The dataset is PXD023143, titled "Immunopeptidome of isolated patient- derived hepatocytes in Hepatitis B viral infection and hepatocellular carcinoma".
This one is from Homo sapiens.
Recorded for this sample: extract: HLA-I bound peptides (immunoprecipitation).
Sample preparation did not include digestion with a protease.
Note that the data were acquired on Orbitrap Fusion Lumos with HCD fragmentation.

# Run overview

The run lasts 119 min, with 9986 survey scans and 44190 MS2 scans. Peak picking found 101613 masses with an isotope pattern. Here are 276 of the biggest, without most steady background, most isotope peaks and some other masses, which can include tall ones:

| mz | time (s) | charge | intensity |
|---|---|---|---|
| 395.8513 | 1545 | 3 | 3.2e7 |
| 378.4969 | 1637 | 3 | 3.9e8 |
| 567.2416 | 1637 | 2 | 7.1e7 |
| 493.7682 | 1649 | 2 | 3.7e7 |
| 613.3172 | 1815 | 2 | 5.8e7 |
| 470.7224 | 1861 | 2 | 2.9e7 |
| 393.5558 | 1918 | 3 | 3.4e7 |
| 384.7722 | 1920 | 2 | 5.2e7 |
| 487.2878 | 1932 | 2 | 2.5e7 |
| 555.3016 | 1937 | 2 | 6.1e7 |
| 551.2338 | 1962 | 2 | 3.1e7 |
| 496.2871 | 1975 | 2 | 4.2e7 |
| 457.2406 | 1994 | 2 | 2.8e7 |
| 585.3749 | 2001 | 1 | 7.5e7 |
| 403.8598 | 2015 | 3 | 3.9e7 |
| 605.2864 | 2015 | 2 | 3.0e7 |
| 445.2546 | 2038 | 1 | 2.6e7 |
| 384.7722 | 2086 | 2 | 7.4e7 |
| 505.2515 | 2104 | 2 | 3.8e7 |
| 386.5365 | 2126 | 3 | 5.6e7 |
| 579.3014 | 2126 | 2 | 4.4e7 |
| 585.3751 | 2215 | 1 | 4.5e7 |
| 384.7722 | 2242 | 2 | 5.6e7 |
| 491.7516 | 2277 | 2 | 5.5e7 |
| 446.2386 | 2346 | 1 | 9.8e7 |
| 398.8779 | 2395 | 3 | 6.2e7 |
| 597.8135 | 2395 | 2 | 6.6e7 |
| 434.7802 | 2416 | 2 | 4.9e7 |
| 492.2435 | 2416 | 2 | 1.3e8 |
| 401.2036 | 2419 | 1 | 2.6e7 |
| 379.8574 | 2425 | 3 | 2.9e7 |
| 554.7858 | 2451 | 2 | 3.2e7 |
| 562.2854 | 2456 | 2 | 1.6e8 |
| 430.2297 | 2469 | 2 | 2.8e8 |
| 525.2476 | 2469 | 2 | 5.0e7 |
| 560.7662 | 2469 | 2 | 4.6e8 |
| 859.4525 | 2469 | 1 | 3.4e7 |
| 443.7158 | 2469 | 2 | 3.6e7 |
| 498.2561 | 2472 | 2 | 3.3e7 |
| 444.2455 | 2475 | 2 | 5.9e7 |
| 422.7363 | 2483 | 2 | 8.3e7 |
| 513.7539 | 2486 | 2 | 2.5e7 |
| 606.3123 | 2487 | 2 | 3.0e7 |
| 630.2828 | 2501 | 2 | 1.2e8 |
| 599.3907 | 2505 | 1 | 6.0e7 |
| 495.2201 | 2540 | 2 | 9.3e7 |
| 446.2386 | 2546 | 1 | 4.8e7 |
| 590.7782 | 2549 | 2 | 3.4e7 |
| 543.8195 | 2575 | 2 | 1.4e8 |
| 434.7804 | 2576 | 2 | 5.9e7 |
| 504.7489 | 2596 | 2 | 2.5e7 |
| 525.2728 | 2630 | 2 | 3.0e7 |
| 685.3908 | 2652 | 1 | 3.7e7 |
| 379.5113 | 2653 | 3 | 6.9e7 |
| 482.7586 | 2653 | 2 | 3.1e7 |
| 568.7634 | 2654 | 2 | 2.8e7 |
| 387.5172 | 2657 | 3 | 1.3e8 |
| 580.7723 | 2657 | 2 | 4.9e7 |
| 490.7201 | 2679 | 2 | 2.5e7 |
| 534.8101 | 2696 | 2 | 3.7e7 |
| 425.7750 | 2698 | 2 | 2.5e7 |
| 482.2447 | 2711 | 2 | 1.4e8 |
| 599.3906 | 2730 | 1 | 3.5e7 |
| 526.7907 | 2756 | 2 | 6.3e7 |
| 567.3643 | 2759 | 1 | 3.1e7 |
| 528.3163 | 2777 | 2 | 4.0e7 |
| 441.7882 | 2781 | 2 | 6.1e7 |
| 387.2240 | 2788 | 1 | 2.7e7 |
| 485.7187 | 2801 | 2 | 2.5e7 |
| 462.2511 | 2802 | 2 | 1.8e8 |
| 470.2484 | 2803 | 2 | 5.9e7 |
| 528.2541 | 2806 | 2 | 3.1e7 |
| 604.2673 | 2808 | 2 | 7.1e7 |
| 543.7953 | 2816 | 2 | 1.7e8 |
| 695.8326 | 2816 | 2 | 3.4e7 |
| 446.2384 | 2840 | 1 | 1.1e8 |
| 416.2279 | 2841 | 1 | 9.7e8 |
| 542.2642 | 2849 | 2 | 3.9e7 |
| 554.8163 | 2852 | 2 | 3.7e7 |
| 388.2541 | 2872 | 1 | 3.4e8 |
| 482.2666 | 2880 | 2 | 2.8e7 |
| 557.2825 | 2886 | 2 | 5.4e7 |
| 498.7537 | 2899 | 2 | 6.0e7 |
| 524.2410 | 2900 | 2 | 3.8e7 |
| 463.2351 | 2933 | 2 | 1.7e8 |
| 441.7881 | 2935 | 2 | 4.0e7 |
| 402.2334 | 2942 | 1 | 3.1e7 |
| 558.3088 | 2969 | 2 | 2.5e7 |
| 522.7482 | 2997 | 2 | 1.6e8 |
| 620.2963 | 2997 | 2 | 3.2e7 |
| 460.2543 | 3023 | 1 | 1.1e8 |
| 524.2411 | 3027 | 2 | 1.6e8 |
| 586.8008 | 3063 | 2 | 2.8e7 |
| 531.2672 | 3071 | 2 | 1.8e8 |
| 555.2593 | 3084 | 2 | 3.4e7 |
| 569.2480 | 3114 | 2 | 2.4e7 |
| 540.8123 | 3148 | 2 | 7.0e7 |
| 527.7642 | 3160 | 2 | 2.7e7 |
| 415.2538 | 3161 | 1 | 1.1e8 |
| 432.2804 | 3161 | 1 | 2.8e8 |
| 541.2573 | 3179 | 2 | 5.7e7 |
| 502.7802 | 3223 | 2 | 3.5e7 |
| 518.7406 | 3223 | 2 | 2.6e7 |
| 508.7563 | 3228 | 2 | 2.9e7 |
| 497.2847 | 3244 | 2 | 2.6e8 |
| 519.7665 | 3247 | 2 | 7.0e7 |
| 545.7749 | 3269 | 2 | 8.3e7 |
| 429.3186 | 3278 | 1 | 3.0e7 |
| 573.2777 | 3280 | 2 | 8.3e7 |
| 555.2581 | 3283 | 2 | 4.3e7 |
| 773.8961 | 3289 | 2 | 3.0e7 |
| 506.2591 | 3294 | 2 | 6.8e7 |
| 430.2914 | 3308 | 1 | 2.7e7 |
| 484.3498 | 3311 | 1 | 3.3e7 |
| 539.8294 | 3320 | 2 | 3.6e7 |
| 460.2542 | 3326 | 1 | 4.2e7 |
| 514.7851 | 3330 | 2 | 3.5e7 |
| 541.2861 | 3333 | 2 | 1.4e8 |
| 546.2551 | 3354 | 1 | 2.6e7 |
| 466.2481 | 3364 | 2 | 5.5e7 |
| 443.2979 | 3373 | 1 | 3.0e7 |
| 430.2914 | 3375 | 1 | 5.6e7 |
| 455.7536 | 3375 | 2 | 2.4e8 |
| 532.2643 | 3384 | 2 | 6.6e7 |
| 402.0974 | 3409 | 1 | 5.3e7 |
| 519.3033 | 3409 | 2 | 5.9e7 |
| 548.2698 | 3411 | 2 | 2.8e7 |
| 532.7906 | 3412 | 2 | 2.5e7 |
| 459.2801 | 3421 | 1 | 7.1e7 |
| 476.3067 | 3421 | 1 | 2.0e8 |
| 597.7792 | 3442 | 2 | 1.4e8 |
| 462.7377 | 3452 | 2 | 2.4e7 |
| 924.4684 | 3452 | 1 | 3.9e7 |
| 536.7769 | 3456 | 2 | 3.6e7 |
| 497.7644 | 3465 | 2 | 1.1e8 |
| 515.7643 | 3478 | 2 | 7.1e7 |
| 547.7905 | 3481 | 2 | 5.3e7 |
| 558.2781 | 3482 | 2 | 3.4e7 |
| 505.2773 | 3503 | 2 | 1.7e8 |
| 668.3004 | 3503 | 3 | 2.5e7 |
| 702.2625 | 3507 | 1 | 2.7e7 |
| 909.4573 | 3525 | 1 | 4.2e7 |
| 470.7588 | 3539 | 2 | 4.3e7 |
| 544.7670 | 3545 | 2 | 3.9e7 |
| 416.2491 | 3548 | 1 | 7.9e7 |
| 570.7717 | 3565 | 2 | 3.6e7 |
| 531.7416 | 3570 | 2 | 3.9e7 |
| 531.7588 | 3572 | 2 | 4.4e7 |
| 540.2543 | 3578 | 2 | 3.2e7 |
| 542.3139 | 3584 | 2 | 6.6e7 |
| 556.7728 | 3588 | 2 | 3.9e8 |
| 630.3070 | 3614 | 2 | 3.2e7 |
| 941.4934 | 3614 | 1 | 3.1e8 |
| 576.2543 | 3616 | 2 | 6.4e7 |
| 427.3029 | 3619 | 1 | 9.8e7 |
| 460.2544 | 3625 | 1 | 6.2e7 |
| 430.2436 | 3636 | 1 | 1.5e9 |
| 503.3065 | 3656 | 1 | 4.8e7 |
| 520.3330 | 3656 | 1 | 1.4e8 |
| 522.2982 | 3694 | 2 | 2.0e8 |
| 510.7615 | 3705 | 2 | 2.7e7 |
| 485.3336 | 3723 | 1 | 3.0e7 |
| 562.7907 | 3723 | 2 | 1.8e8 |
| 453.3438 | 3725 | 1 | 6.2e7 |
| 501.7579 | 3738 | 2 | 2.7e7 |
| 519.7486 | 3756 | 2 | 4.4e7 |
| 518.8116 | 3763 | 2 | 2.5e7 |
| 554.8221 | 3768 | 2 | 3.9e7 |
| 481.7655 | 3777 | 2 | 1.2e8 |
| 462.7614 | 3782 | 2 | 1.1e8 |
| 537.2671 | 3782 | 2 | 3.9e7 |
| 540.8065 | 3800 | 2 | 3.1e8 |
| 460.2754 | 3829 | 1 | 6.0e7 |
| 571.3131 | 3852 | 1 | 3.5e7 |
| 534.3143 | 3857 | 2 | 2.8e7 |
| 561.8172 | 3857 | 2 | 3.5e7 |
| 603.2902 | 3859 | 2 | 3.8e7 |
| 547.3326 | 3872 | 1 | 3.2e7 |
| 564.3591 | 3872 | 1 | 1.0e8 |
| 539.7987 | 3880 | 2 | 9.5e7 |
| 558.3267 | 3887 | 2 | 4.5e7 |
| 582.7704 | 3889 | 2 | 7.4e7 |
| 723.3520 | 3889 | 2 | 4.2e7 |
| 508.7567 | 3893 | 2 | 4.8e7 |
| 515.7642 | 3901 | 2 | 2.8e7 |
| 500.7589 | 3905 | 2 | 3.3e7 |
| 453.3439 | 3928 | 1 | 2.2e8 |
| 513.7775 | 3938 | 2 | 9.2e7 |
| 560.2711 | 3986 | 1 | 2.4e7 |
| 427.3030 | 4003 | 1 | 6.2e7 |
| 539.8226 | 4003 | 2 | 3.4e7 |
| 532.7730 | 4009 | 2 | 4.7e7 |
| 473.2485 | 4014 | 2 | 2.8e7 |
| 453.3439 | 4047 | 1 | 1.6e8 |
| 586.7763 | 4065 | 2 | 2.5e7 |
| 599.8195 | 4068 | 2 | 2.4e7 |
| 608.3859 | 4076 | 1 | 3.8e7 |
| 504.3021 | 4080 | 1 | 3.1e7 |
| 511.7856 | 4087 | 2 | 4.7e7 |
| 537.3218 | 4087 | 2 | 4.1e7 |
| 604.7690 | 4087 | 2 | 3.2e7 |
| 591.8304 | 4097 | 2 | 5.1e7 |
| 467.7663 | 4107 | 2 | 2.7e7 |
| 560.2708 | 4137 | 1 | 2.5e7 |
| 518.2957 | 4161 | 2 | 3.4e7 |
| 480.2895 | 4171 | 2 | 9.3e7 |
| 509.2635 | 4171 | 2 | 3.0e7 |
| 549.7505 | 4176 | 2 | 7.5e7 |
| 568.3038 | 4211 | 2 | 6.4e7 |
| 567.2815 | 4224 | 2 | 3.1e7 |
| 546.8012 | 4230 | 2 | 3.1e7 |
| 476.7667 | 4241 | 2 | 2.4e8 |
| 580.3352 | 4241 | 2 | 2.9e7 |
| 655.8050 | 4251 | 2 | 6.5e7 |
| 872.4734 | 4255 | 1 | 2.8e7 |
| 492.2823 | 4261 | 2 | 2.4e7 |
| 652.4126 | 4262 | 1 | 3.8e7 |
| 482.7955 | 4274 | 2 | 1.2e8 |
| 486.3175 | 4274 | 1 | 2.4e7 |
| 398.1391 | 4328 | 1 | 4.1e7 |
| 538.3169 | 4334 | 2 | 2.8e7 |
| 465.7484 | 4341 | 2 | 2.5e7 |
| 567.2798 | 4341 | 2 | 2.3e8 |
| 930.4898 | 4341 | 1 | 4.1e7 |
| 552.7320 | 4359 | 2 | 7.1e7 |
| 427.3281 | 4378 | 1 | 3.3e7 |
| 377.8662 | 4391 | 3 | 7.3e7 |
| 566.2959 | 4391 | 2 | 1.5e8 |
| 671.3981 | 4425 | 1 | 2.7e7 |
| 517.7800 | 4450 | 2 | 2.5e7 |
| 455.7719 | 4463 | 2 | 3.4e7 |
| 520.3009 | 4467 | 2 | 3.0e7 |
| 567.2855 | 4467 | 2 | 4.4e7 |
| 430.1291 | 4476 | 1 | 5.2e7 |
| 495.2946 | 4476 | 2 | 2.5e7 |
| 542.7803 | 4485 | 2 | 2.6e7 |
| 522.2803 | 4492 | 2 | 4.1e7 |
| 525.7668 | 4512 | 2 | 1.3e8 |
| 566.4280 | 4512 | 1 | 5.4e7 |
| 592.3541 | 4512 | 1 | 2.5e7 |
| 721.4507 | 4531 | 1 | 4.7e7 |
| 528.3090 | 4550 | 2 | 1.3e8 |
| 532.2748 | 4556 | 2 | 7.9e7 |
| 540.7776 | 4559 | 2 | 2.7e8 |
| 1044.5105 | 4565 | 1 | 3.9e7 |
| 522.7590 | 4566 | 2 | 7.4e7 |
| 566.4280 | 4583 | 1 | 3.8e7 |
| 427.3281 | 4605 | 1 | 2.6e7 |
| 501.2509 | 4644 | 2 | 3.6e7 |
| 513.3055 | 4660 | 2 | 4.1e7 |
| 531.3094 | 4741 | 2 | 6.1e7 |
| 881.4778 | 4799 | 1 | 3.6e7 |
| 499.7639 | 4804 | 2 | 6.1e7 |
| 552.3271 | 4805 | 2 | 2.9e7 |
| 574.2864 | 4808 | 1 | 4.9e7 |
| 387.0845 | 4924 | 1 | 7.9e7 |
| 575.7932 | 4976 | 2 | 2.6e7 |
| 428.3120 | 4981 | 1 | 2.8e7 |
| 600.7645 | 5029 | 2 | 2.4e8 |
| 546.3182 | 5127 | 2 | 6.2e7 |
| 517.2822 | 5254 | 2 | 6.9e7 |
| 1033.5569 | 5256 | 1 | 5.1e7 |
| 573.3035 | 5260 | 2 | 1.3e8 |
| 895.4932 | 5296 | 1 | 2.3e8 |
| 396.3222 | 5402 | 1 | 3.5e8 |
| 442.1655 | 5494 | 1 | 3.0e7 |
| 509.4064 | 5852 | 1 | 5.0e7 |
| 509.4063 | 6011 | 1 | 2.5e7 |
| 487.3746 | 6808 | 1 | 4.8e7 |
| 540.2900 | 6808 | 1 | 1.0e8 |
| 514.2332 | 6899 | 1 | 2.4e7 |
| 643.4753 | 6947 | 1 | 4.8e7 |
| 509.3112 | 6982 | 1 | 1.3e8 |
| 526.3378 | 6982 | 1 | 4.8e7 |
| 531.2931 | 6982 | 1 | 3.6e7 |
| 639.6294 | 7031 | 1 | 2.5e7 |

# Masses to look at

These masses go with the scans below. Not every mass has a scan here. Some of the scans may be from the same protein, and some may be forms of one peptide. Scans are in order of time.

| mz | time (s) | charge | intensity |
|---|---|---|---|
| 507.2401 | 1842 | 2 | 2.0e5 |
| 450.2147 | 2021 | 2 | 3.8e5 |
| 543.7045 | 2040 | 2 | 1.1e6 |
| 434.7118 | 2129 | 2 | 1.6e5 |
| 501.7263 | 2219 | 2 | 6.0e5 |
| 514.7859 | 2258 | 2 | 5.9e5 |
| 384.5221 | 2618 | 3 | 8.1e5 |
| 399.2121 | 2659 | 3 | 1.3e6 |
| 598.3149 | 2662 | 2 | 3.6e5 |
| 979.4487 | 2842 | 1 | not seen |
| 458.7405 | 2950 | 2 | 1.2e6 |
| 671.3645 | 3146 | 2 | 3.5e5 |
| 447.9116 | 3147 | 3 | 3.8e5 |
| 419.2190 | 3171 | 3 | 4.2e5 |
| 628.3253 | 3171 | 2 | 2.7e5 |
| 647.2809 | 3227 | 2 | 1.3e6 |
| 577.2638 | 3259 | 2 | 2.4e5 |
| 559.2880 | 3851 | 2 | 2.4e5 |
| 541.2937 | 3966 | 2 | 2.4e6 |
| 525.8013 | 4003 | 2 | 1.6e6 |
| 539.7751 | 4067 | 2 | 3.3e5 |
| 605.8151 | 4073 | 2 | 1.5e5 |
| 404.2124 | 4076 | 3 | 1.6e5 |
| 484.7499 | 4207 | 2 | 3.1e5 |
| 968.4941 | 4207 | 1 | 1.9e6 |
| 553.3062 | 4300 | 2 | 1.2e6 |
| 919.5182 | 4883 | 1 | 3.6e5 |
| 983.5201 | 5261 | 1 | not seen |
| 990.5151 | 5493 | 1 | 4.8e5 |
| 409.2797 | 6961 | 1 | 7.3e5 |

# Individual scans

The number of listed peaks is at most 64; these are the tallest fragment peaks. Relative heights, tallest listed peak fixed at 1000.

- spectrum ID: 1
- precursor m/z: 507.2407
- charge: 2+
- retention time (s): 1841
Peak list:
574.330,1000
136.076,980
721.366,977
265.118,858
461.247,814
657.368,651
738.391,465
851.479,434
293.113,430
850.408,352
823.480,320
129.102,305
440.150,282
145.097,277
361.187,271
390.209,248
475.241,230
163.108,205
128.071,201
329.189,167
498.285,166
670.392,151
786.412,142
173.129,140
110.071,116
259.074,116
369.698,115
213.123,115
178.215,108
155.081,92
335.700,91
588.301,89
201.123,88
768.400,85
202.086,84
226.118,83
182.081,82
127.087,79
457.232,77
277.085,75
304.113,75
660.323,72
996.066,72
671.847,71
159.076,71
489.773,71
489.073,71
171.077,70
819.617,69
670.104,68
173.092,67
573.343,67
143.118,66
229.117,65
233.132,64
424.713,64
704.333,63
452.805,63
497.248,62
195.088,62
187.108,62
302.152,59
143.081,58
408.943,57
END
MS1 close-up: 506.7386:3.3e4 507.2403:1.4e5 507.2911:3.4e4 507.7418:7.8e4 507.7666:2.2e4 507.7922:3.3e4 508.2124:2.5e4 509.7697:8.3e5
Fragment matches: 390.21 is y3, 461.25 is y4, 574.33 is y5, 721.37 is y6, 361.19 is y6²⁺, 850.41 is y7, 293.11 is b2, 440.15 is b3, 657.37 is y6-CH4SO, 704.33 is y6-NH3, 329.19 is y6-CH4SO²⁺, 786.41 is y7-CH4SO, 265.12 is a2, 475.24 is parent-CH4SO²⁺, 259.07 is internal-EM[+15.9949]-H2O, 277.09 is internal-EM[+15.9949], 136.08 is imm(Y)
Best match: YEM[+15.9949]LANRT
Match probability: 99%

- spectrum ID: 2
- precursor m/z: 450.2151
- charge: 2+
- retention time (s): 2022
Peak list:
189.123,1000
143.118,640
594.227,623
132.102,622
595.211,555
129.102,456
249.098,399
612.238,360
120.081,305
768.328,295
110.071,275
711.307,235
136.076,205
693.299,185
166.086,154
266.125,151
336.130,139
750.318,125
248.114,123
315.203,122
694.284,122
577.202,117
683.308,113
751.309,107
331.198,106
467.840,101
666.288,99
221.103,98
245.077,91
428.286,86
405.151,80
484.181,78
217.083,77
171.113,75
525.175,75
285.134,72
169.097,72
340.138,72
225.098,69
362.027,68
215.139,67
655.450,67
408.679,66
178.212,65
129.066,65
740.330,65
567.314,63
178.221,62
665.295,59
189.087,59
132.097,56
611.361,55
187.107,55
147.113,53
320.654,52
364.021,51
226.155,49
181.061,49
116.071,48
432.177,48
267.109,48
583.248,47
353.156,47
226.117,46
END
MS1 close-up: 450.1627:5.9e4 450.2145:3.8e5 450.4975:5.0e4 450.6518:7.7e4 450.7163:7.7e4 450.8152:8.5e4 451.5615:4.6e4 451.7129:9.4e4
Fragment matches: 132.10 is y1, 189.12 is y2, 266.13 is b2, 353.16 is b3, 612.24 is b6, 711.31 is b7, 768.33 is b8, 171.11 is y2-H2O, 248.11 is b2-H2O, 249.10 is b2-NH3, 336.13 is b3-NH3, 594.23 is b6-H2O, 595.21 is b6-NH3, 693.30 is b7-H2O, 694.28 is b7-NH3, 750.32 is b8-H2O, 683.31 is a7, 740.33 is a8, 225.10 is internal-HS, 110.07 is imm(H)
Best match: QHSSGDVGL
Match probability: 99%

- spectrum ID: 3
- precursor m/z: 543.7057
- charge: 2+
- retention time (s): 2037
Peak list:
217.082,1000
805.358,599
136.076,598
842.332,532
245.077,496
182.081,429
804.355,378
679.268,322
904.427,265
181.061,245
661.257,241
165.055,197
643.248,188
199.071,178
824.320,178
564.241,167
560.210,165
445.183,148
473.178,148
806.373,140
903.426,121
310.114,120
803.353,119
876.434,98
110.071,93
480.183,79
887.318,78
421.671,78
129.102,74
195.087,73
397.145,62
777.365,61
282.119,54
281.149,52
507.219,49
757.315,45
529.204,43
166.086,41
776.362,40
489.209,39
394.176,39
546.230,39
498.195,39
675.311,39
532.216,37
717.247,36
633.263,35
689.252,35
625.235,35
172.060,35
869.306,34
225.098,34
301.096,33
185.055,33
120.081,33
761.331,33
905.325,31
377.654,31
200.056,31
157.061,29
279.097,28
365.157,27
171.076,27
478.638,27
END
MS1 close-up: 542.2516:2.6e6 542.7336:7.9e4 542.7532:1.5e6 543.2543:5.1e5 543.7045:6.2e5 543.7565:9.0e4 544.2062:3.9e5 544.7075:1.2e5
Fragment matches: 182.08 is y1, 507.22 is y4, 564.24 is y5, 679.27 is y6, 842.33 is y7, 421.67 is y7²⁺, 245.08 is b2, 717.25 is b6, 905.33 is b8, 489.21 is y4-H2O, 546.23 is y5-H2O, 661.26 is y6-H2O, 824.32 is y7-H2O, 887.32 is b8-H2O, 217.08 is a2, 689.25 is a6, 195.09 is internal-GH, 225.10 is internal-HS, 279.10 is internal-YD, 282.12 is internal-GHS, 310.11 is internal-DGH, 397.15 is internal-DGHS, 473.18 is internal-YDGH, 110.07 is imm(H), 136.08 is imm(Y)
Best match: DEYDGHSTY
Match probability: 99%

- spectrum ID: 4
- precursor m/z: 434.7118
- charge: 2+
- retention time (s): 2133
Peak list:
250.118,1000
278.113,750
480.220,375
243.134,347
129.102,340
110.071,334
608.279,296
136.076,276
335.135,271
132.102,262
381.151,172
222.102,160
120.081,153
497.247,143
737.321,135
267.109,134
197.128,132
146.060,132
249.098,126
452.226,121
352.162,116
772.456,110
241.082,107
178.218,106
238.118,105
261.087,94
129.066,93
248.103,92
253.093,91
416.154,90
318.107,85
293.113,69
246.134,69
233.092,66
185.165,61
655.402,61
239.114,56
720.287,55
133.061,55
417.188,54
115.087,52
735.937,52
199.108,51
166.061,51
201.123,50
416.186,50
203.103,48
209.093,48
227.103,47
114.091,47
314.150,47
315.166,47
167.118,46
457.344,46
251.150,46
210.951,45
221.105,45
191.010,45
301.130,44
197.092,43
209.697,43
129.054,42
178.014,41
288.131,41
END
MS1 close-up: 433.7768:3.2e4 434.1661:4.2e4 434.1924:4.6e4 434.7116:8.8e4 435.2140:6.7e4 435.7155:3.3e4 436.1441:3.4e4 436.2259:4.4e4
Fragment matches: 132.10 is y1, 267.11 is b2, 381.15 is b4, 480.22 is b5, 608.28 is b6, 737.32 is b7, 114.09 is y1-H2O, 243.13 is y2-H2O, 249.10 is b2-H2O, 239.11 is a2, 452.23 is a5, 110.07 is imm(H)
Best match: HEGGVQEL
Match probability: 98%

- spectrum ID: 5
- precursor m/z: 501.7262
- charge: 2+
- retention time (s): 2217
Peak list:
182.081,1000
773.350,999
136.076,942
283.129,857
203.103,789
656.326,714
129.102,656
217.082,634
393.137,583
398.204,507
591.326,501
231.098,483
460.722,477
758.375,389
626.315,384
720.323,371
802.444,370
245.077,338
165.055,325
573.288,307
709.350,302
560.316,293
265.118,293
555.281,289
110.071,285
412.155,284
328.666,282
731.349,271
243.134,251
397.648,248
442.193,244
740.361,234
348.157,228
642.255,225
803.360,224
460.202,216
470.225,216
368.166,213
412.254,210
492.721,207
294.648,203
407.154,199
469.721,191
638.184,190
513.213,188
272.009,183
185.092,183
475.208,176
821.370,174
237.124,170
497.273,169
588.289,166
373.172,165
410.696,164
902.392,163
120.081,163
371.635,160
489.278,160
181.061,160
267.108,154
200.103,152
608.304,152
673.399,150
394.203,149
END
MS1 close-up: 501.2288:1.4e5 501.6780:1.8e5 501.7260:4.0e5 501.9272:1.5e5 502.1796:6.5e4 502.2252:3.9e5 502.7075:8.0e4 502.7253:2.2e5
Fragment matches: 182.08 is y1, 283.13 is y2, 758.38 is y6, 245.08 is b2, 373.17 is b3, 460.20 is b4, 573.29 is b5, 720.32 is b6, 821.37 is b7, 265.12 is y2-H2O, 412.16 is y3-H2O, 740.36 is y6-H2O, 442.19 is b4-H2O, 555.28 is b5-H2O, 656.33 is b6-CH4SO, 803.36 is b7-H2O, 217.08 is a2, 492.72 is parent-H2O²⁺, 348.16 is internal-SIM[+15.9949], 136.08 is imm(Y)
Best match: DEKSIM[+15.9949]TY
Match probability: 99%

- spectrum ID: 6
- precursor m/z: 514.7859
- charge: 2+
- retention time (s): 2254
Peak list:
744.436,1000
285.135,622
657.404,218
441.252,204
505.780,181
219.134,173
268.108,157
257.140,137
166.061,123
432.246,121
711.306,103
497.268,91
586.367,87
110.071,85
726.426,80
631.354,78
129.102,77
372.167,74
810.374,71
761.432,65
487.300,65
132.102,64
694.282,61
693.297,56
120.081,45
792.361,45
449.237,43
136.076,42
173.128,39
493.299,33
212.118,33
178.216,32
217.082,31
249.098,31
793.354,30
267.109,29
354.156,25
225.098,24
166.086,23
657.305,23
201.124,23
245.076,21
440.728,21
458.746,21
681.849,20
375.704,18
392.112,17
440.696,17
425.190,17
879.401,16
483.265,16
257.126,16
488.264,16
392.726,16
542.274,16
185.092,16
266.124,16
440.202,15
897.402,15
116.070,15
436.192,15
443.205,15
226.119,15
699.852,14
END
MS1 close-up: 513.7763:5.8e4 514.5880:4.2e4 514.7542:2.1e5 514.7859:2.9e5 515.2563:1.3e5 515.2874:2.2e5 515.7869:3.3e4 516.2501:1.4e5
Fragment matches: 132.10 is y1, 487.30 is y4, 586.37 is y5, 657.40 is y6, 744.44 is y7, 441.25 is y8²⁺, 285.14 is b2, 372.17 is b3, 443.21 is b4, 542.27 is b5, 449.24 is b8²⁺, 726.43 is y7-H2O, 432.25 is y8-H2O²⁺, 354.16 is b3-H2O, 425.19 is b4-H2O, 440.73 is b8-NH3²⁺, 257.14 is a2, 505.78 is parent-H2O²⁺, 225.10 is internal-HS, 110.07 is imm(H), 120.08 is imm(F)
Best match: FHSAVAQRL
Match probability: 99%

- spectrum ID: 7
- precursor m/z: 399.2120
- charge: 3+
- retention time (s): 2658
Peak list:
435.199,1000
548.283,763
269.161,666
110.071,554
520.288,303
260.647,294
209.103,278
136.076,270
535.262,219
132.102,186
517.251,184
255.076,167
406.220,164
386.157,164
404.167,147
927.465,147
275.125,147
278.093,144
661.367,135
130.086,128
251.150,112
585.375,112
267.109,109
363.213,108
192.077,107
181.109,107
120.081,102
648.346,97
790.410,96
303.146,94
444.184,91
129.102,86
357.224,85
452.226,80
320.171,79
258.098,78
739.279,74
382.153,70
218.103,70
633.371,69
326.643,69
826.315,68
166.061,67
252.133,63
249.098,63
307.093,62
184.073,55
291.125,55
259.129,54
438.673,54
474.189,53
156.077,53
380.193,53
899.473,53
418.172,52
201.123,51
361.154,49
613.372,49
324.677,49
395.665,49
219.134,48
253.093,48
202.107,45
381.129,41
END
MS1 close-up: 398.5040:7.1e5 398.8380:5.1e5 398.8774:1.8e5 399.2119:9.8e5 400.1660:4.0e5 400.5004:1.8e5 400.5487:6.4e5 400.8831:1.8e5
Fragment matches: 132.10 is y1, 269.16 is y2, 406.22 is y3, 535.26 is y4, 648.35 is y5, 324.68 is y5²⁺, 320.17 is b2, 435.20 is b3, 218.10 is b3²⁺, 548.28 is b4, 661.37 is b5, 790.41 is b6, 927.47 is b7, 251.15 is y2-H2O, 517.25 is y4-H2O, 259.13 is y4-H2O²⁺, 303.15 is b2-NH3, 418.17 is b3-NH3, 520.29 is a4, 633.37 is a5, 899.47 is a7, 249.10 is internal-EH-H2O, 267.11 is internal-EH, 275.13 is internal-HH, 380.19 is internal-LEH, 386.16 is internal-EHH-H2O, 404.17 is internal-EHH, 110.07 is imm(H), 136.08 is imm(Y)
Best match: YRDILEHHL
Match probability: 99%

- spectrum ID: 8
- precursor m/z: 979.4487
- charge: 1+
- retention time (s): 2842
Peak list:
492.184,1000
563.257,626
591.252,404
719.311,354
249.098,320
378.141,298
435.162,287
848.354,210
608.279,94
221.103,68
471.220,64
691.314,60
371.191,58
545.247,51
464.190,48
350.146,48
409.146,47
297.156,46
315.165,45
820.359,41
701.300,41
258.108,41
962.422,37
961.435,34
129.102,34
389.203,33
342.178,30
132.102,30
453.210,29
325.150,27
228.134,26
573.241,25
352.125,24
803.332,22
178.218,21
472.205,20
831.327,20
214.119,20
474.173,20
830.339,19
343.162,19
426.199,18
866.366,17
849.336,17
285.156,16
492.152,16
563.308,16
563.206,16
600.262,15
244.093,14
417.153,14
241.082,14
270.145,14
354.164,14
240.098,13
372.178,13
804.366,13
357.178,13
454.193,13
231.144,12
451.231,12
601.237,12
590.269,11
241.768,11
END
Relative to scan 4, the neutral mass is about 111.03 Da heavier. Shared peaks include scan 4's y1. Moved by the same mass: that scan's b2 to 378.14 (b3 here), b4 to 492.18 (b5 here), b5 to 591.25 (b6 here), b6 to 719.31 (b7 here), b7 to 848.35 (b8 here).
Fragment matches: 132.10 is y1, 389.20 is y3, 249.10 is b2, 378.14 is b3, 435.16 is b4, 492.18 is b5, 591.25 is b6, 719.31 is b7, 848.35 is b8, 371.19 is y3-H2O, 417.15 is b4-H2O, 474.17 is b5-H2O, 573.24 is b6-H2O, 701.30 is b7-H2O, 830.34 is b8-H2O, 831.33 is b8-NH3, 221.10 is a2, 350.15 is a3, 464.19 is a5, 563.26 is a6, 691.31 is a7, 820.36 is a8, 961.44 is parent-H2O, 962.42 is parent-NH3, 214.12 is internal-GGV, 228.13 is internal-VQ, 240.10 is internal-QE-H2O, 244.09 is internal-EGG, 258.11 is internal-QE, 285.16 is internal-GVQ, 342.18 is internal-GGVQ, 343.16 is internal-EGGV, 357.18 is internal-VQE
Best match: [-17.0265]-QHEGGVQEL
Match probability: 99%

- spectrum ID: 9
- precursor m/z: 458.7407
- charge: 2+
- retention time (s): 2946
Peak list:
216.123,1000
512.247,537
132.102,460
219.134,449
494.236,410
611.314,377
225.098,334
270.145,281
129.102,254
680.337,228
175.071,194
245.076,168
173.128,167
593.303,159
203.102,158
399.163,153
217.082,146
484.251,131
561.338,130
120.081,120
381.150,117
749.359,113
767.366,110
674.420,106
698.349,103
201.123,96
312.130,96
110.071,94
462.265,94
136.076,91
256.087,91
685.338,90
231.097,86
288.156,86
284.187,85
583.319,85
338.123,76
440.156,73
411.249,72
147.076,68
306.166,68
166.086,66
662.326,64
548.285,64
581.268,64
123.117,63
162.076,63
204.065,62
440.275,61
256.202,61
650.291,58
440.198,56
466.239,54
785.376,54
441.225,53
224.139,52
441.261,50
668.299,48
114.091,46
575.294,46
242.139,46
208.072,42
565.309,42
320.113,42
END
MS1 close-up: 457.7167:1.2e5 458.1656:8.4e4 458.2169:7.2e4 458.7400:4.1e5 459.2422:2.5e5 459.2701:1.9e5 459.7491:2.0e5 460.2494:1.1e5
Fragment matches: 132.10 is y1, 219.13 is y2, 306.17 is y3, 225.10 is b2, 312.13 is b3, 399.16 is b4, 512.25 is b5, 611.31 is b6, 698.35 is b7, 785.38 is b8, 114.09 is y1-H2O, 201.12 is y2-H2O, 288.16 is y3-H2O, 381.15 is b4-H2O, 494.24 is b5-H2O, 593.30 is b6-H2O, 680.34 is b7-H2O, 767.37 is b8-H2O, 484.25 is a5, 583.32 is a6, 147.08 is internal-SS-CO, 175.07 is internal-SS, 110.07 is imm(H)
Best match: SHSSLVSSI
Match probability: 99%

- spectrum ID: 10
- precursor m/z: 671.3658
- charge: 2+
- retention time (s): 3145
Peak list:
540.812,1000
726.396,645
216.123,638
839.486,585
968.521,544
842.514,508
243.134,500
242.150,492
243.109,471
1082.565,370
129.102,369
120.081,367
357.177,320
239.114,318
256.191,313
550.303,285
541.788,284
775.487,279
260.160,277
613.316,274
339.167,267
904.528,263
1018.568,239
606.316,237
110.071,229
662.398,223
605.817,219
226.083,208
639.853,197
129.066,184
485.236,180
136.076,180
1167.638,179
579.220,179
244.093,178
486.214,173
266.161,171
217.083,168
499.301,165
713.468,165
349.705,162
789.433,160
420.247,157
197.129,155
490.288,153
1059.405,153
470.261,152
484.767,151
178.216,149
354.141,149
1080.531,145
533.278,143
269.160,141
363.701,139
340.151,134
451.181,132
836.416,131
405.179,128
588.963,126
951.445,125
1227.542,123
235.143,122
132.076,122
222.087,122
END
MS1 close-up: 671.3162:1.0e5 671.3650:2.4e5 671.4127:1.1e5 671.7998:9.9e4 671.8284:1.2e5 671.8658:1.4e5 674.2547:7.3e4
Fragment matches: 260.16 is y2, 842.51 is y7, 266.16 is b2, 613.32 is b5, 726.40 is b6, 363.70 is b6²⁺, 839.49 is b7, 420.25 is b7²⁺, 968.52 is b8, 484.77 is b8²⁺, 1082.57 is b9, 541.79 is b9²⁺, 605.82 is b10²⁺, 242.15 is y2-H2O, 243.13 is y2-NH3, 357.18 is y3-NH3, 485.24 is y4-H2O, 486.21 is y4-NH3, 662.40 is b6-CH4SO, 775.49 is b7-CH4SO, 904.53 is b8-CH4SO, 1018.57 is b9-CH4SO, 533.28 is b9-NH3²⁺, 470.26 is internal-LLEN, 110.07 is imm(H), 606.32 is b10²⁺+i
Best match: KHSM[+15.9949]ILLENQI
Match probability: 99%

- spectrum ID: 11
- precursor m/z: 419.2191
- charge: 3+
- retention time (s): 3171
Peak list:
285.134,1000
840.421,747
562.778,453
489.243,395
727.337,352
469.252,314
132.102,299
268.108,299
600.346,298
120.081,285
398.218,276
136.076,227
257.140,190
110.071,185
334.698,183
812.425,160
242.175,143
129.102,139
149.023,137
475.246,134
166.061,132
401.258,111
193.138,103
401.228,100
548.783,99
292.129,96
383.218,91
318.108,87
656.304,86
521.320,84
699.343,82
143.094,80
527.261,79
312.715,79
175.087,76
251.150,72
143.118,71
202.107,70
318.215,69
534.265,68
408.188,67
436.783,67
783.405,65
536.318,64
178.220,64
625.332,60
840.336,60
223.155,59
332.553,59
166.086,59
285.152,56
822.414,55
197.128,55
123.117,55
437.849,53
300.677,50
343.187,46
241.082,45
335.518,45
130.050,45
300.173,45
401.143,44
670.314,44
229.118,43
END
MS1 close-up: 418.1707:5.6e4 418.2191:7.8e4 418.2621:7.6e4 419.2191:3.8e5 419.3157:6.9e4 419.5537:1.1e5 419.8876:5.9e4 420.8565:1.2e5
Fragment matches: 132.10 is y1, 600.35 is y6, 300.68 is y6²⁺, 285.13 is b2, 398.22 is b3, 527.26 is b4, 656.30 is b5, 534.27 is b9²⁺, 562.78 is b10²⁺, 840.42 is y8-H2O, 257.14 is a2, 223.16 is internal-HI-CO, 251.15 is internal-HI, 469.25 is internal-PRTGG, 110.07 is imm(H), 120.08 is imm(F)
Best match: FHIEEPRTGGL
Match probability: 99%

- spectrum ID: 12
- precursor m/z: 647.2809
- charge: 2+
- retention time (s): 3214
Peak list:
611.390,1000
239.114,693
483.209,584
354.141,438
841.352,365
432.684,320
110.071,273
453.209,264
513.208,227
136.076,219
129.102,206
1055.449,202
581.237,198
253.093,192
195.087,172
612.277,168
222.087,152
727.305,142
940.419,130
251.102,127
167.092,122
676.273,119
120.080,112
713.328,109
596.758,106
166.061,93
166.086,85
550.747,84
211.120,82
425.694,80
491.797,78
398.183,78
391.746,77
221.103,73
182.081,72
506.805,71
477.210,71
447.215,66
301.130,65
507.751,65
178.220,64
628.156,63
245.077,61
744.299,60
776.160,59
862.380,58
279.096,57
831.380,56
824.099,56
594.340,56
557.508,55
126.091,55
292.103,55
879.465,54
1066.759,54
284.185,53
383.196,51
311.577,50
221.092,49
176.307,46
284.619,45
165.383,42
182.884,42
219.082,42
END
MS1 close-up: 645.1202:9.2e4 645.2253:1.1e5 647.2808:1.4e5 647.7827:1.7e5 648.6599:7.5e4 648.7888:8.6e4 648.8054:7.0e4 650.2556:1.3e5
Fragment matches: 166.09 is y1, 581.24 is y4, 744.30 is y5, 841.35 is y6, 940.42 is y7, 1055.45 is y8, 596.76 is y9²⁺, 239.11 is b2, 354.14 is b3, 453.21 is b4, 713.33 is b6, 425.69 is b7²⁺, 483.21 is b8²⁺, 221.10 is b2-H2O, 211.12 is a2, 251.10 is internal-DY-CO, 253.09 is internal-HD, 279.10 is internal-DY, 301.13 is internal-YH, 398.18 is internal-PYH, 513.21 is internal-PYHD, 676.27 is internal-PYHDY, 110.07 is imm(H), 120.08 is imm(F), 136.08 is imm(Y)
Best match: THDVPYHDYF
Match probability: 99%

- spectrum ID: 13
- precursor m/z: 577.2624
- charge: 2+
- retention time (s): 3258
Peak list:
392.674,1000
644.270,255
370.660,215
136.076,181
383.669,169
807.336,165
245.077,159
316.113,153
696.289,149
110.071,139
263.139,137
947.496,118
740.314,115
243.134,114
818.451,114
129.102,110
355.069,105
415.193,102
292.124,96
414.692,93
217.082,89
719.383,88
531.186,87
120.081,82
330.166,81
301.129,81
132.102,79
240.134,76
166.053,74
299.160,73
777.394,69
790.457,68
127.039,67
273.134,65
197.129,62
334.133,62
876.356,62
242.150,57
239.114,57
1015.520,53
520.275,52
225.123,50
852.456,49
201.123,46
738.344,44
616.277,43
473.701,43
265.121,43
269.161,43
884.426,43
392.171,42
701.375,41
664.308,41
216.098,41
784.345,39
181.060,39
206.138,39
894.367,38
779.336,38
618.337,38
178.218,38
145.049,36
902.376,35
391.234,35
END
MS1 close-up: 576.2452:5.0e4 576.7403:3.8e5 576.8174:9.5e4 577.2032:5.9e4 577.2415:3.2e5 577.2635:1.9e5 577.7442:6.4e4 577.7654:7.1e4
Fragment matches: none made
Best match: unassigned

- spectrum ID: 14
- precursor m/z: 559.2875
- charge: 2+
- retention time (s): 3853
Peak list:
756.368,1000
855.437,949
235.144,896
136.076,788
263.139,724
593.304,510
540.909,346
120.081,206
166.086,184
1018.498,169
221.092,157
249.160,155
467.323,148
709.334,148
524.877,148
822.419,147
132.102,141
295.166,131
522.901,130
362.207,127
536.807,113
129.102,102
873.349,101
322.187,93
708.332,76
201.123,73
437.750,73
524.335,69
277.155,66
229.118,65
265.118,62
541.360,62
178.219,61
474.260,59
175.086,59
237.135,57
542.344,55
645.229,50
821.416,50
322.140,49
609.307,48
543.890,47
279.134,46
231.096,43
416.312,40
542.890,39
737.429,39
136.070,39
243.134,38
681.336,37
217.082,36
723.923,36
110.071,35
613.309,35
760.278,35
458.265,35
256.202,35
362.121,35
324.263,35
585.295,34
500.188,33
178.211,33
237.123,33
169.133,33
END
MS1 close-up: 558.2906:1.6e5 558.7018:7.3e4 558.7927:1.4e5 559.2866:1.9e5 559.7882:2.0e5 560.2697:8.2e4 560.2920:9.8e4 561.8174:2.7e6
Fragment matches: 166.09 is y1, 322.19 is y2, 593.30 is y5, 756.37 is y6, 855.44 is y7, 1018.50 is y8, 263.14 is b2, 362.21 is b3, 235.14 is a2, 221.09 is internal-YG, 120.08 is imm(F), 136.08 is imm(Y)
Best match: VYVYGVDRF
Match probability: 99%

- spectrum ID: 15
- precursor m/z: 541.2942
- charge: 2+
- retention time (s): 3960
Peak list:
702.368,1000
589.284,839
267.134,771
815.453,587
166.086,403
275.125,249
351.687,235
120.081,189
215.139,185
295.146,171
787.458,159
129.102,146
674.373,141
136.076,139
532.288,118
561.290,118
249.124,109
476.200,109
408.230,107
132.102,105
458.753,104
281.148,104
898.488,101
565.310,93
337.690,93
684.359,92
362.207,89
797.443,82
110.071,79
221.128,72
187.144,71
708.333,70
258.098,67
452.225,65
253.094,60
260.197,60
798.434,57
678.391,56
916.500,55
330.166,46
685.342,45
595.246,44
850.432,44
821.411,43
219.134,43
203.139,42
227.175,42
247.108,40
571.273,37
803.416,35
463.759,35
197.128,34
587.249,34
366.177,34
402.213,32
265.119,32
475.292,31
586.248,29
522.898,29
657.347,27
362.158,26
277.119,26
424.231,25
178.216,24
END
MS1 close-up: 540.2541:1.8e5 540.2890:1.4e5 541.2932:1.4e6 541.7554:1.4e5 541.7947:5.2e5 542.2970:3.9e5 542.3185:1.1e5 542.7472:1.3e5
Fragment matches: 166.09 is y1, 267.13 is y2, 275.13 is b2, 362.16 is b3, 476.20 is b4, 589.28 is b5, 295.15 is b5²⁺, 702.37 is b6, 351.69 is b6²⁺, 815.45 is b7, 408.23 is b7²⁺, 916.50 is b8, 458.75 is b8²⁺, 249.12 is y2-H2O, 362.21 is y3-H2O, 475.29 is y4-H2O, 463.76 is y8-H2O²⁺, 571.27 is b5-H2O, 684.36 is b6-H2O, 685.34 is b6-NH3, 797.44 is b7-H2O, 798.43 is b7-NH3, 898.49 is b8-H2O, 561.29 is a5, 674.37 is a6, 787.46 is a7, 532.29 is parent-H2O²⁺, 187.14 is internal-LT-CO, 197.13 is internal-LT-H2O, 215.14 is internal-LT, 227.18 is internal-IL, 452.23 is internal-HSNI, 110.07 is imm(H), 120.08 is imm(F)
Best match: HHSNILLTF
Match probability: 99%

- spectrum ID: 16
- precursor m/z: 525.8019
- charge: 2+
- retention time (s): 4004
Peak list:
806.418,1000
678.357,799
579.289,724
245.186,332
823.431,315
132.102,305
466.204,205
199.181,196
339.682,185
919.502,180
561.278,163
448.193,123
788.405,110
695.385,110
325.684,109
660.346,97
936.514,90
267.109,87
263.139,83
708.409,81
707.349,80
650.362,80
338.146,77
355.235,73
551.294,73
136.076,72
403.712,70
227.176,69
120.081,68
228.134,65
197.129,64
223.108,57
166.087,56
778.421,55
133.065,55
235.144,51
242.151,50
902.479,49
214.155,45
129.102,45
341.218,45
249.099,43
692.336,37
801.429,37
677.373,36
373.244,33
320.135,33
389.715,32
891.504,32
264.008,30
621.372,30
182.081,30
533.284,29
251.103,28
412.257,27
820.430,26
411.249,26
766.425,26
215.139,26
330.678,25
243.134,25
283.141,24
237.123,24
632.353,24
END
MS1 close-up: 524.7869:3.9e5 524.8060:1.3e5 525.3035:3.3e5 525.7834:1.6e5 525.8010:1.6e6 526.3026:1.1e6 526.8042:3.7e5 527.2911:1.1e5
Fragment matches: 132.10 is y1, 245.19 is y2, 373.24 is y3, 267.11 is b2, 338.15 is b3, 466.20 is b4, 579.29 is b5, 678.36 is b6, 339.68 is b6²⁺, 806.42 is b7, 403.71 is b7²⁺, 919.50 is b8, 355.24 is y3-H2O, 249.10 is b2-H2O, 320.14 is b3-H2O, 448.19 is b4-H2O, 561.28 is b5-H2O, 660.35 is b6-H2O, 330.68 is b6-H2O²⁺, 788.41 is b7-H2O, 902.48 is b8-NH3, 551.29 is a5, 650.36 is a6, 778.42 is a7, 891.50 is a8, 214.16 is internal-QL-CO, 228.13 is internal-VQ, 242.15 is internal-QL, 341.22 is internal-QLV, 412.26 is internal-AQLV
Best match: EHAQLVQII
Match probability: 99%
Probably mixed in: ILDSGIYRI, 2+, precursor 525.30. Ions: 227.18 is b2, 621.37 is y5, 708.41 is y6, 823.43 is y7, 936.51 is y8

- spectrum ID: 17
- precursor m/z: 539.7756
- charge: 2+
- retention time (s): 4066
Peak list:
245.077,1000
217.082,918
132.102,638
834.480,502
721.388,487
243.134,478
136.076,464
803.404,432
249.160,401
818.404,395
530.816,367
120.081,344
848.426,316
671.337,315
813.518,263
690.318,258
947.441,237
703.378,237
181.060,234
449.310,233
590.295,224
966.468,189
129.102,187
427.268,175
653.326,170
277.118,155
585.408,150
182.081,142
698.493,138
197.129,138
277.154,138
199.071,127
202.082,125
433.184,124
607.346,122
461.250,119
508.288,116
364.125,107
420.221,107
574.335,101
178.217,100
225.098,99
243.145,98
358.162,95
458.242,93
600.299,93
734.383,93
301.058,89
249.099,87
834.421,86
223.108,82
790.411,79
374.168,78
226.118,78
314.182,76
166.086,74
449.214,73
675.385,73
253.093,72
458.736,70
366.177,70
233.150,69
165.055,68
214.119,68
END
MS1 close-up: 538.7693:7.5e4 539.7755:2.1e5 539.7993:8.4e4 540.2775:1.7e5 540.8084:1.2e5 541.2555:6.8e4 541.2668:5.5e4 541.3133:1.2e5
Fragment matches: 132.10 is y1, 607.35 is y5, 721.39 is y6, 834.48 is y7, 245.08 is b2, 358.16 is b3, 600.30 is b5, 671.34 is b6, 818.40 is b7, 947.44 is b8, 243.13 is y2-H2O, 703.38 is y6-H2O, 653.33 is b6-H2O, 217.08 is a2, 790.41 is a7, 243.15 is internal-NK, 277.12 is internal-FE, 314.18 is internal-NKA, 427.27 is internal-INKA, 461.25 is internal-NKAF, 120.08 is imm(F)
Best match: DEINKAFEL
Match probability: 99%

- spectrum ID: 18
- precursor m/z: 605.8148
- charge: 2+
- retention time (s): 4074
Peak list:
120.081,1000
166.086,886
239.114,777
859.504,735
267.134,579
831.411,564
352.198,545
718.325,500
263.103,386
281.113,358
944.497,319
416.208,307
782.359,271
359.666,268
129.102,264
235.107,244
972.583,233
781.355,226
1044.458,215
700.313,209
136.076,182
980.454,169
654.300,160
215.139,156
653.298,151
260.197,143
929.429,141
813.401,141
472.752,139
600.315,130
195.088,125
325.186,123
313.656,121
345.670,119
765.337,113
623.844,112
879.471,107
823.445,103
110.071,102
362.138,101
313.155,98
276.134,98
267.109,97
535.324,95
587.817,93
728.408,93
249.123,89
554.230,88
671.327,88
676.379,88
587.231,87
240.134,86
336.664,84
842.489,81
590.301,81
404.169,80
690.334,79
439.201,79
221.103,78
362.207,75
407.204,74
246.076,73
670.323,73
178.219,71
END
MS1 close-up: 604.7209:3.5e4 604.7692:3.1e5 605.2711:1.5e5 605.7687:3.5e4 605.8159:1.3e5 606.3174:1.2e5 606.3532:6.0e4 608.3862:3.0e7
Against scan 15, the neutral mass is about 129.04 Da heavier. Recurring here: scan 15's y1 and y2. Moved by the same mass, divided by the ion's charge: that scan's b2 to 404.17 (b3 here), b5 to 718.33 (b6 here), b5²⁺ to 359.67 (b6²⁺ here), b6 to 831.41 (b7 here), b6²⁺ to 416.21 (b7²⁺ here).
Fragment matches: 166.09 is y1, 267.13 is y2, 267.11 is b2, 404.17 is b3, 718.33 is b6, 359.67 is b6²⁺, 831.41 is b7, 416.21 is b7²⁺, 944.50 is b8, 472.75 is b8²⁺, 249.12 is y2-H2O, 362.21 is y3-H2O, 587.23 is b5-H2O, 700.31 is b6-H2O, 813.40 is b7-H2O, 407.20 is b7-H2O²⁺, 239.11 is a2, 690.33 is a6, 215.14 is internal-LT, 110.07 is imm(H), 120.08 is imm(F)
Best match: EHHSNILLTF
Match probability: 99%
Probably mixed in: KYM[+15.9949]DVQFDF, 2+, precursor 604.77. Ions: 281.11 is y2, 439.20 is b3, 554.23 is b4, 653.30 is b5, 781.36 is b6

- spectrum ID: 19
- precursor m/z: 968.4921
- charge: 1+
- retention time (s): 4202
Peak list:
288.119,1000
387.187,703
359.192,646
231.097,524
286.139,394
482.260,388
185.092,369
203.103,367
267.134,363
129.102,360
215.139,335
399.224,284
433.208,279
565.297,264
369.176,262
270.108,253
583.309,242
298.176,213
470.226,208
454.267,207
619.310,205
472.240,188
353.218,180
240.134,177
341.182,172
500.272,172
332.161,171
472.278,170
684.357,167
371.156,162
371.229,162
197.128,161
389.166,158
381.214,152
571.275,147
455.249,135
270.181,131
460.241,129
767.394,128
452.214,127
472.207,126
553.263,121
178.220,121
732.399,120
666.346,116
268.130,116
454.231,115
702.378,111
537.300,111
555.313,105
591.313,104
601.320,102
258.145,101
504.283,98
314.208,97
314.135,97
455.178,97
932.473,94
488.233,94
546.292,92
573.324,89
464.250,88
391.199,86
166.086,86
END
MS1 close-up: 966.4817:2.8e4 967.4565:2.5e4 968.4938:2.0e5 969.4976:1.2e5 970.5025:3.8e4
Fragment matches: 166.09 is y1, 267.13 is y2, 231.10 is b2, 288.12 is b3, 387.19 is b4, 500.27 is b5, 601.32 is b6, 369.18 is b4-H2O, 482.26 is b5-H2O, 583.31 is b6-H2O, 684.36 is b7-H2O, 203.10 is a2, 359.19 is a4, 472.28 is a5, 573.32 is a6, 268.13 is internal-EGV-H2O, 270.18 is internal-GVL, 286.14 is internal-EGV, 314.21 is internal-VLT, 371.23 is internal-GVLT, 399.22 is internal-EGVL
Best match: TEGVLTTTF
Match probability: 99%

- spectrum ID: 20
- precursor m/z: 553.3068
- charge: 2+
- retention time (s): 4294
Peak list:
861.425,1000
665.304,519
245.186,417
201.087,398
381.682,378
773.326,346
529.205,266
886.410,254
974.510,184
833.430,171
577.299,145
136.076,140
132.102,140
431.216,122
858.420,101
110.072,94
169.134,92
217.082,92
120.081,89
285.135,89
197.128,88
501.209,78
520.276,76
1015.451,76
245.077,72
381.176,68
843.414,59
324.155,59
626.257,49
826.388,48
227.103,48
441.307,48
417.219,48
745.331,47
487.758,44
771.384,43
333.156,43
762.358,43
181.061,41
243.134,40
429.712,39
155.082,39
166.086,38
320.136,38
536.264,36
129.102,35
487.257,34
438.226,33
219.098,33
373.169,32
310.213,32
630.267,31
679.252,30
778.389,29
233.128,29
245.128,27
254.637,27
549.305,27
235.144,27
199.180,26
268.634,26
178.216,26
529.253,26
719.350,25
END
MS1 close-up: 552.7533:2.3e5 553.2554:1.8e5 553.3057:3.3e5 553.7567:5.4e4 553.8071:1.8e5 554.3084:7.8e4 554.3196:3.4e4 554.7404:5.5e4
Fragment matches: 132.10 is y1, 245.19 is y2, 441.31 is y4, 285.14 is b2, 536.26 is b5, 268.63 is b5²⁺, 665.30 is b6, 333.16 is b6²⁺, 762.36 is b7, 381.68 is b7²⁺, 861.43 is b8, 431.22 is b8²⁺, 974.51 is b9, 487.76 is b9²⁺, 843.41 is b8-H2O, 833.43 is a8, 155.08 is internal-GP, 169.13 is internal-PV-CO, 197.13 is internal-PV, 227.10 is internal-PE, 310.21 is internal-PVL, 324.16 is internal-PPE, 381.18 is internal-GPPE, 520.28 is internal-PPEPV, 110.07 is imm(H), 120.08 is imm(F)
Best match: FHGPPEPVLL
Match probability: 99%

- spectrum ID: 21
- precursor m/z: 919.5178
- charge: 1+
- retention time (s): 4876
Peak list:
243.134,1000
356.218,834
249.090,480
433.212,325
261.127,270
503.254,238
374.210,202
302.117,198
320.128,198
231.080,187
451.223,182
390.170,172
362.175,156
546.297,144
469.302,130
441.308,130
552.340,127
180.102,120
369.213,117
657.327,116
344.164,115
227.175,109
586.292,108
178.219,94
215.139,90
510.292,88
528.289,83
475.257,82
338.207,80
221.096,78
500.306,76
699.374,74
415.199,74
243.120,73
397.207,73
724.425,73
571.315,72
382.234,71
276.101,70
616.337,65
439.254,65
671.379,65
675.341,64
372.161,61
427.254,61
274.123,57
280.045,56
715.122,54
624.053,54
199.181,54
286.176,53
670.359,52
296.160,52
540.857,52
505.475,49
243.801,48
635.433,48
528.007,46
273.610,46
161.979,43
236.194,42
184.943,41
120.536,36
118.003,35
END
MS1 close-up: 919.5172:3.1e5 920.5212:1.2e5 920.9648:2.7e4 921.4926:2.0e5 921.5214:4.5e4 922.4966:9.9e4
Fragment matches: 261.13 is b2, 362.18 is b3, 433.21 is b4, 546.30 is b5, 675.34 is b6, 227.18 is y2-H2O, 356.22 is y3-H2O, 469.30 is y4-H2O, 369.21 is b4-CH4SO, 415.20 is b4-H2O, 528.29 is b5-H2O, 657.33 is b6-H2O, 724.43 is b7-CH4SO
Best match: IM[+15.9949]TALEII
Match probability: 75%
Next best: LELIM[+15.9949]TAL, 15%
The fragments do not clearly separate these candidates.

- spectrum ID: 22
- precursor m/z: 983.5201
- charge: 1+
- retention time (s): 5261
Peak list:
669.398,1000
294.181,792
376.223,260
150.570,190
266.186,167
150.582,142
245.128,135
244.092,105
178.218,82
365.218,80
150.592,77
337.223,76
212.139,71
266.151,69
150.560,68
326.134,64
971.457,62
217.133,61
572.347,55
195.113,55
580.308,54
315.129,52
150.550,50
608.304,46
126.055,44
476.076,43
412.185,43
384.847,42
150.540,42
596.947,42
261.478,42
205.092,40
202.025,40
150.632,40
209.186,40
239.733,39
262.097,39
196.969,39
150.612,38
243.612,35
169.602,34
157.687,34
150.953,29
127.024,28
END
Fragment matches: 376.22 is y3, 572.35 is y5, 669.40 is y6, 244.09 is b2, 315.13 is b3, 412.19 is b4, 608.30 is b6, 580.31 is a6, 266.15 is internal-APP, 294.18 is internal-PPV, 365.22 is internal-APPV
Best match: NEAPPVPFL
Match probability: 99%

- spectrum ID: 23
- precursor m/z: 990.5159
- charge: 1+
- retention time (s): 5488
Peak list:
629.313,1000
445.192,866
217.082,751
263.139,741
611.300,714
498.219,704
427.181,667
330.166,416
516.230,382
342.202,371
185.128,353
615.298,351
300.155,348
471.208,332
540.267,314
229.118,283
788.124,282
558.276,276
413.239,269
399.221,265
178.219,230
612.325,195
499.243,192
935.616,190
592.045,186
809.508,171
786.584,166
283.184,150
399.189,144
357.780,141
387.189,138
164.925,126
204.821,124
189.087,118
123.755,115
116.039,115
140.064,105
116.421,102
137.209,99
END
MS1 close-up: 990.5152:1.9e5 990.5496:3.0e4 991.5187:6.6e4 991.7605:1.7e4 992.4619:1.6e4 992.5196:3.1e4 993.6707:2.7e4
Fragment matches: 263.14 is y2, 217.08 is b2, 330.17 is b3, 445.19 is b4, 558.28 is b5, 629.31 is b6, 427.18 is b4-H2O, 540.27 is b5-H2O, 611.30 is b6-H2O, 189.09 is a2, 185.13 is internal-LA, 229.12 is internal-LD, 300.16 is internal-DLA, 342.20 is internal-LDL, 399.22 is internal-DLAV, 413.24 is internal-LDLA
Best match: SELDLAVPF
Match probability: 99%

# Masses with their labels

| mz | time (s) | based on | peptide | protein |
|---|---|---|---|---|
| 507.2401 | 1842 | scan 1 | YEM[+15.9949]LANRT | SEC23B |
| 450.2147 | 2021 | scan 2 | QHSSGDVGL | GRAMD1C |
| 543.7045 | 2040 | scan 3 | DEYDGHSTY | BLVRB |
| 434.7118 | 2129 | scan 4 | HEGGVQEL | NUDC |
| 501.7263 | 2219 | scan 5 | DEKSIM[+15.9949]TY | SYNE2 (or a close relative) |
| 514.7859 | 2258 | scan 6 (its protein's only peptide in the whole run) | FHSAVAQRL | EXOC3L4 (rests on one peptide) |
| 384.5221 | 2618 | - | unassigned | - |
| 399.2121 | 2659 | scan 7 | YRDILEHHL | SYNE2 |
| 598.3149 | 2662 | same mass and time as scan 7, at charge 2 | YRDILEHHL | SYNE2 |
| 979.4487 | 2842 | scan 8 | [-17.0265]-QHEGGVQEL | NUDC |
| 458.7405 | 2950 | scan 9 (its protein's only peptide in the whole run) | SHSSLVSSI | PHLDB1 (rests on one peptide) |
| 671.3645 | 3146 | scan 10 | KHSM[+15.9949]ILLENQI | SYNE2 |
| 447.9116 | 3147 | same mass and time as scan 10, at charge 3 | KHSM[+15.9949]ILLENQI | SYNE2 |
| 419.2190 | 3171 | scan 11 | FHIEEPRTGGL | PIGT |
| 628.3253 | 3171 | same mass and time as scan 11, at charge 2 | FHIEEPRTGGL | PIGT |
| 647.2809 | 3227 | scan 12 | THDVPYHDYF | GRAMD1C (or a close relative) |
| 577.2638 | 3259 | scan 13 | unassigned | - |
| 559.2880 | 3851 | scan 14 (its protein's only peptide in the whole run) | VYVYGVDRF | SLC6A19 (rests on one peptide) |
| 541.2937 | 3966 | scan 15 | HHSNILLTF | SYNE2 |
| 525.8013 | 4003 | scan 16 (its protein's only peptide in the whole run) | EHAQLVQII | PPARA (rests on one peptide) |
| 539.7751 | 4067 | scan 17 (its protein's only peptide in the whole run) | DEINKAFEL | ADH5 (rests on one peptide) |
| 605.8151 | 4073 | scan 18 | EHHSNILLTF | SYNE2 |
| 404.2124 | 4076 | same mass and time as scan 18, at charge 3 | EHHSNILLTF | SYNE2 |
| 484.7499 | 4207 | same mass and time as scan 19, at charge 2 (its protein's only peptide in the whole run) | TEGVLTTTF | BRF2 (rests on one peptide) |
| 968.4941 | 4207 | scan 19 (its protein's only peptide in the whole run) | TEGVLTTTF | BRF2 (rests on one peptide) |
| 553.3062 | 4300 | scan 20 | FHGPPEPVLL | SEC23B |
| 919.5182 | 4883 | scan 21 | IM[+15.9949]TALEII (uncertain) | - |
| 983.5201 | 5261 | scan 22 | NEAPPVPFL | PIGT |
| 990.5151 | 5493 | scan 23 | SELDLAVPF | NUDC |
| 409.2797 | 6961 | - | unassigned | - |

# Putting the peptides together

- Scans 1 and 20: 2 peptides of Protein transport protein Sec23B (SEC23B, Q15437). These scans cover residues 333-340 and 630-639 of its 767 residues.
- Scans 2 and 12: 2 peptides of Protein Aster-C (GRAMD1C, Q8IYS0). These scans cover residues 423-432 and 529-537 of its 662 residues. 1 of the peptides could also come from a close relative.
- Scans 4, 8 and 23: 3 peptides of Nuclear migration protein nudC (NUDC, Q9Y266). These scans cover residues 20-28 and 179-187 of its 331 residues.
- Scans 5, 7, 10, 15 and 18: 5 peptides of Nesprin-2 (SYNE2, Q8WXH0). These scans cover residues 270-277, 438-447, 1122-1130 and 1794-1804 of its 6885 residues. 1 of the peptides could also come from a close relative.
- Scans 11 and 22: 2 peptides of GPI-anchor transamidase component PIGT (PIGT, Q969N2). These scans cover residues 344-352 and 551-561 of its 578 residues.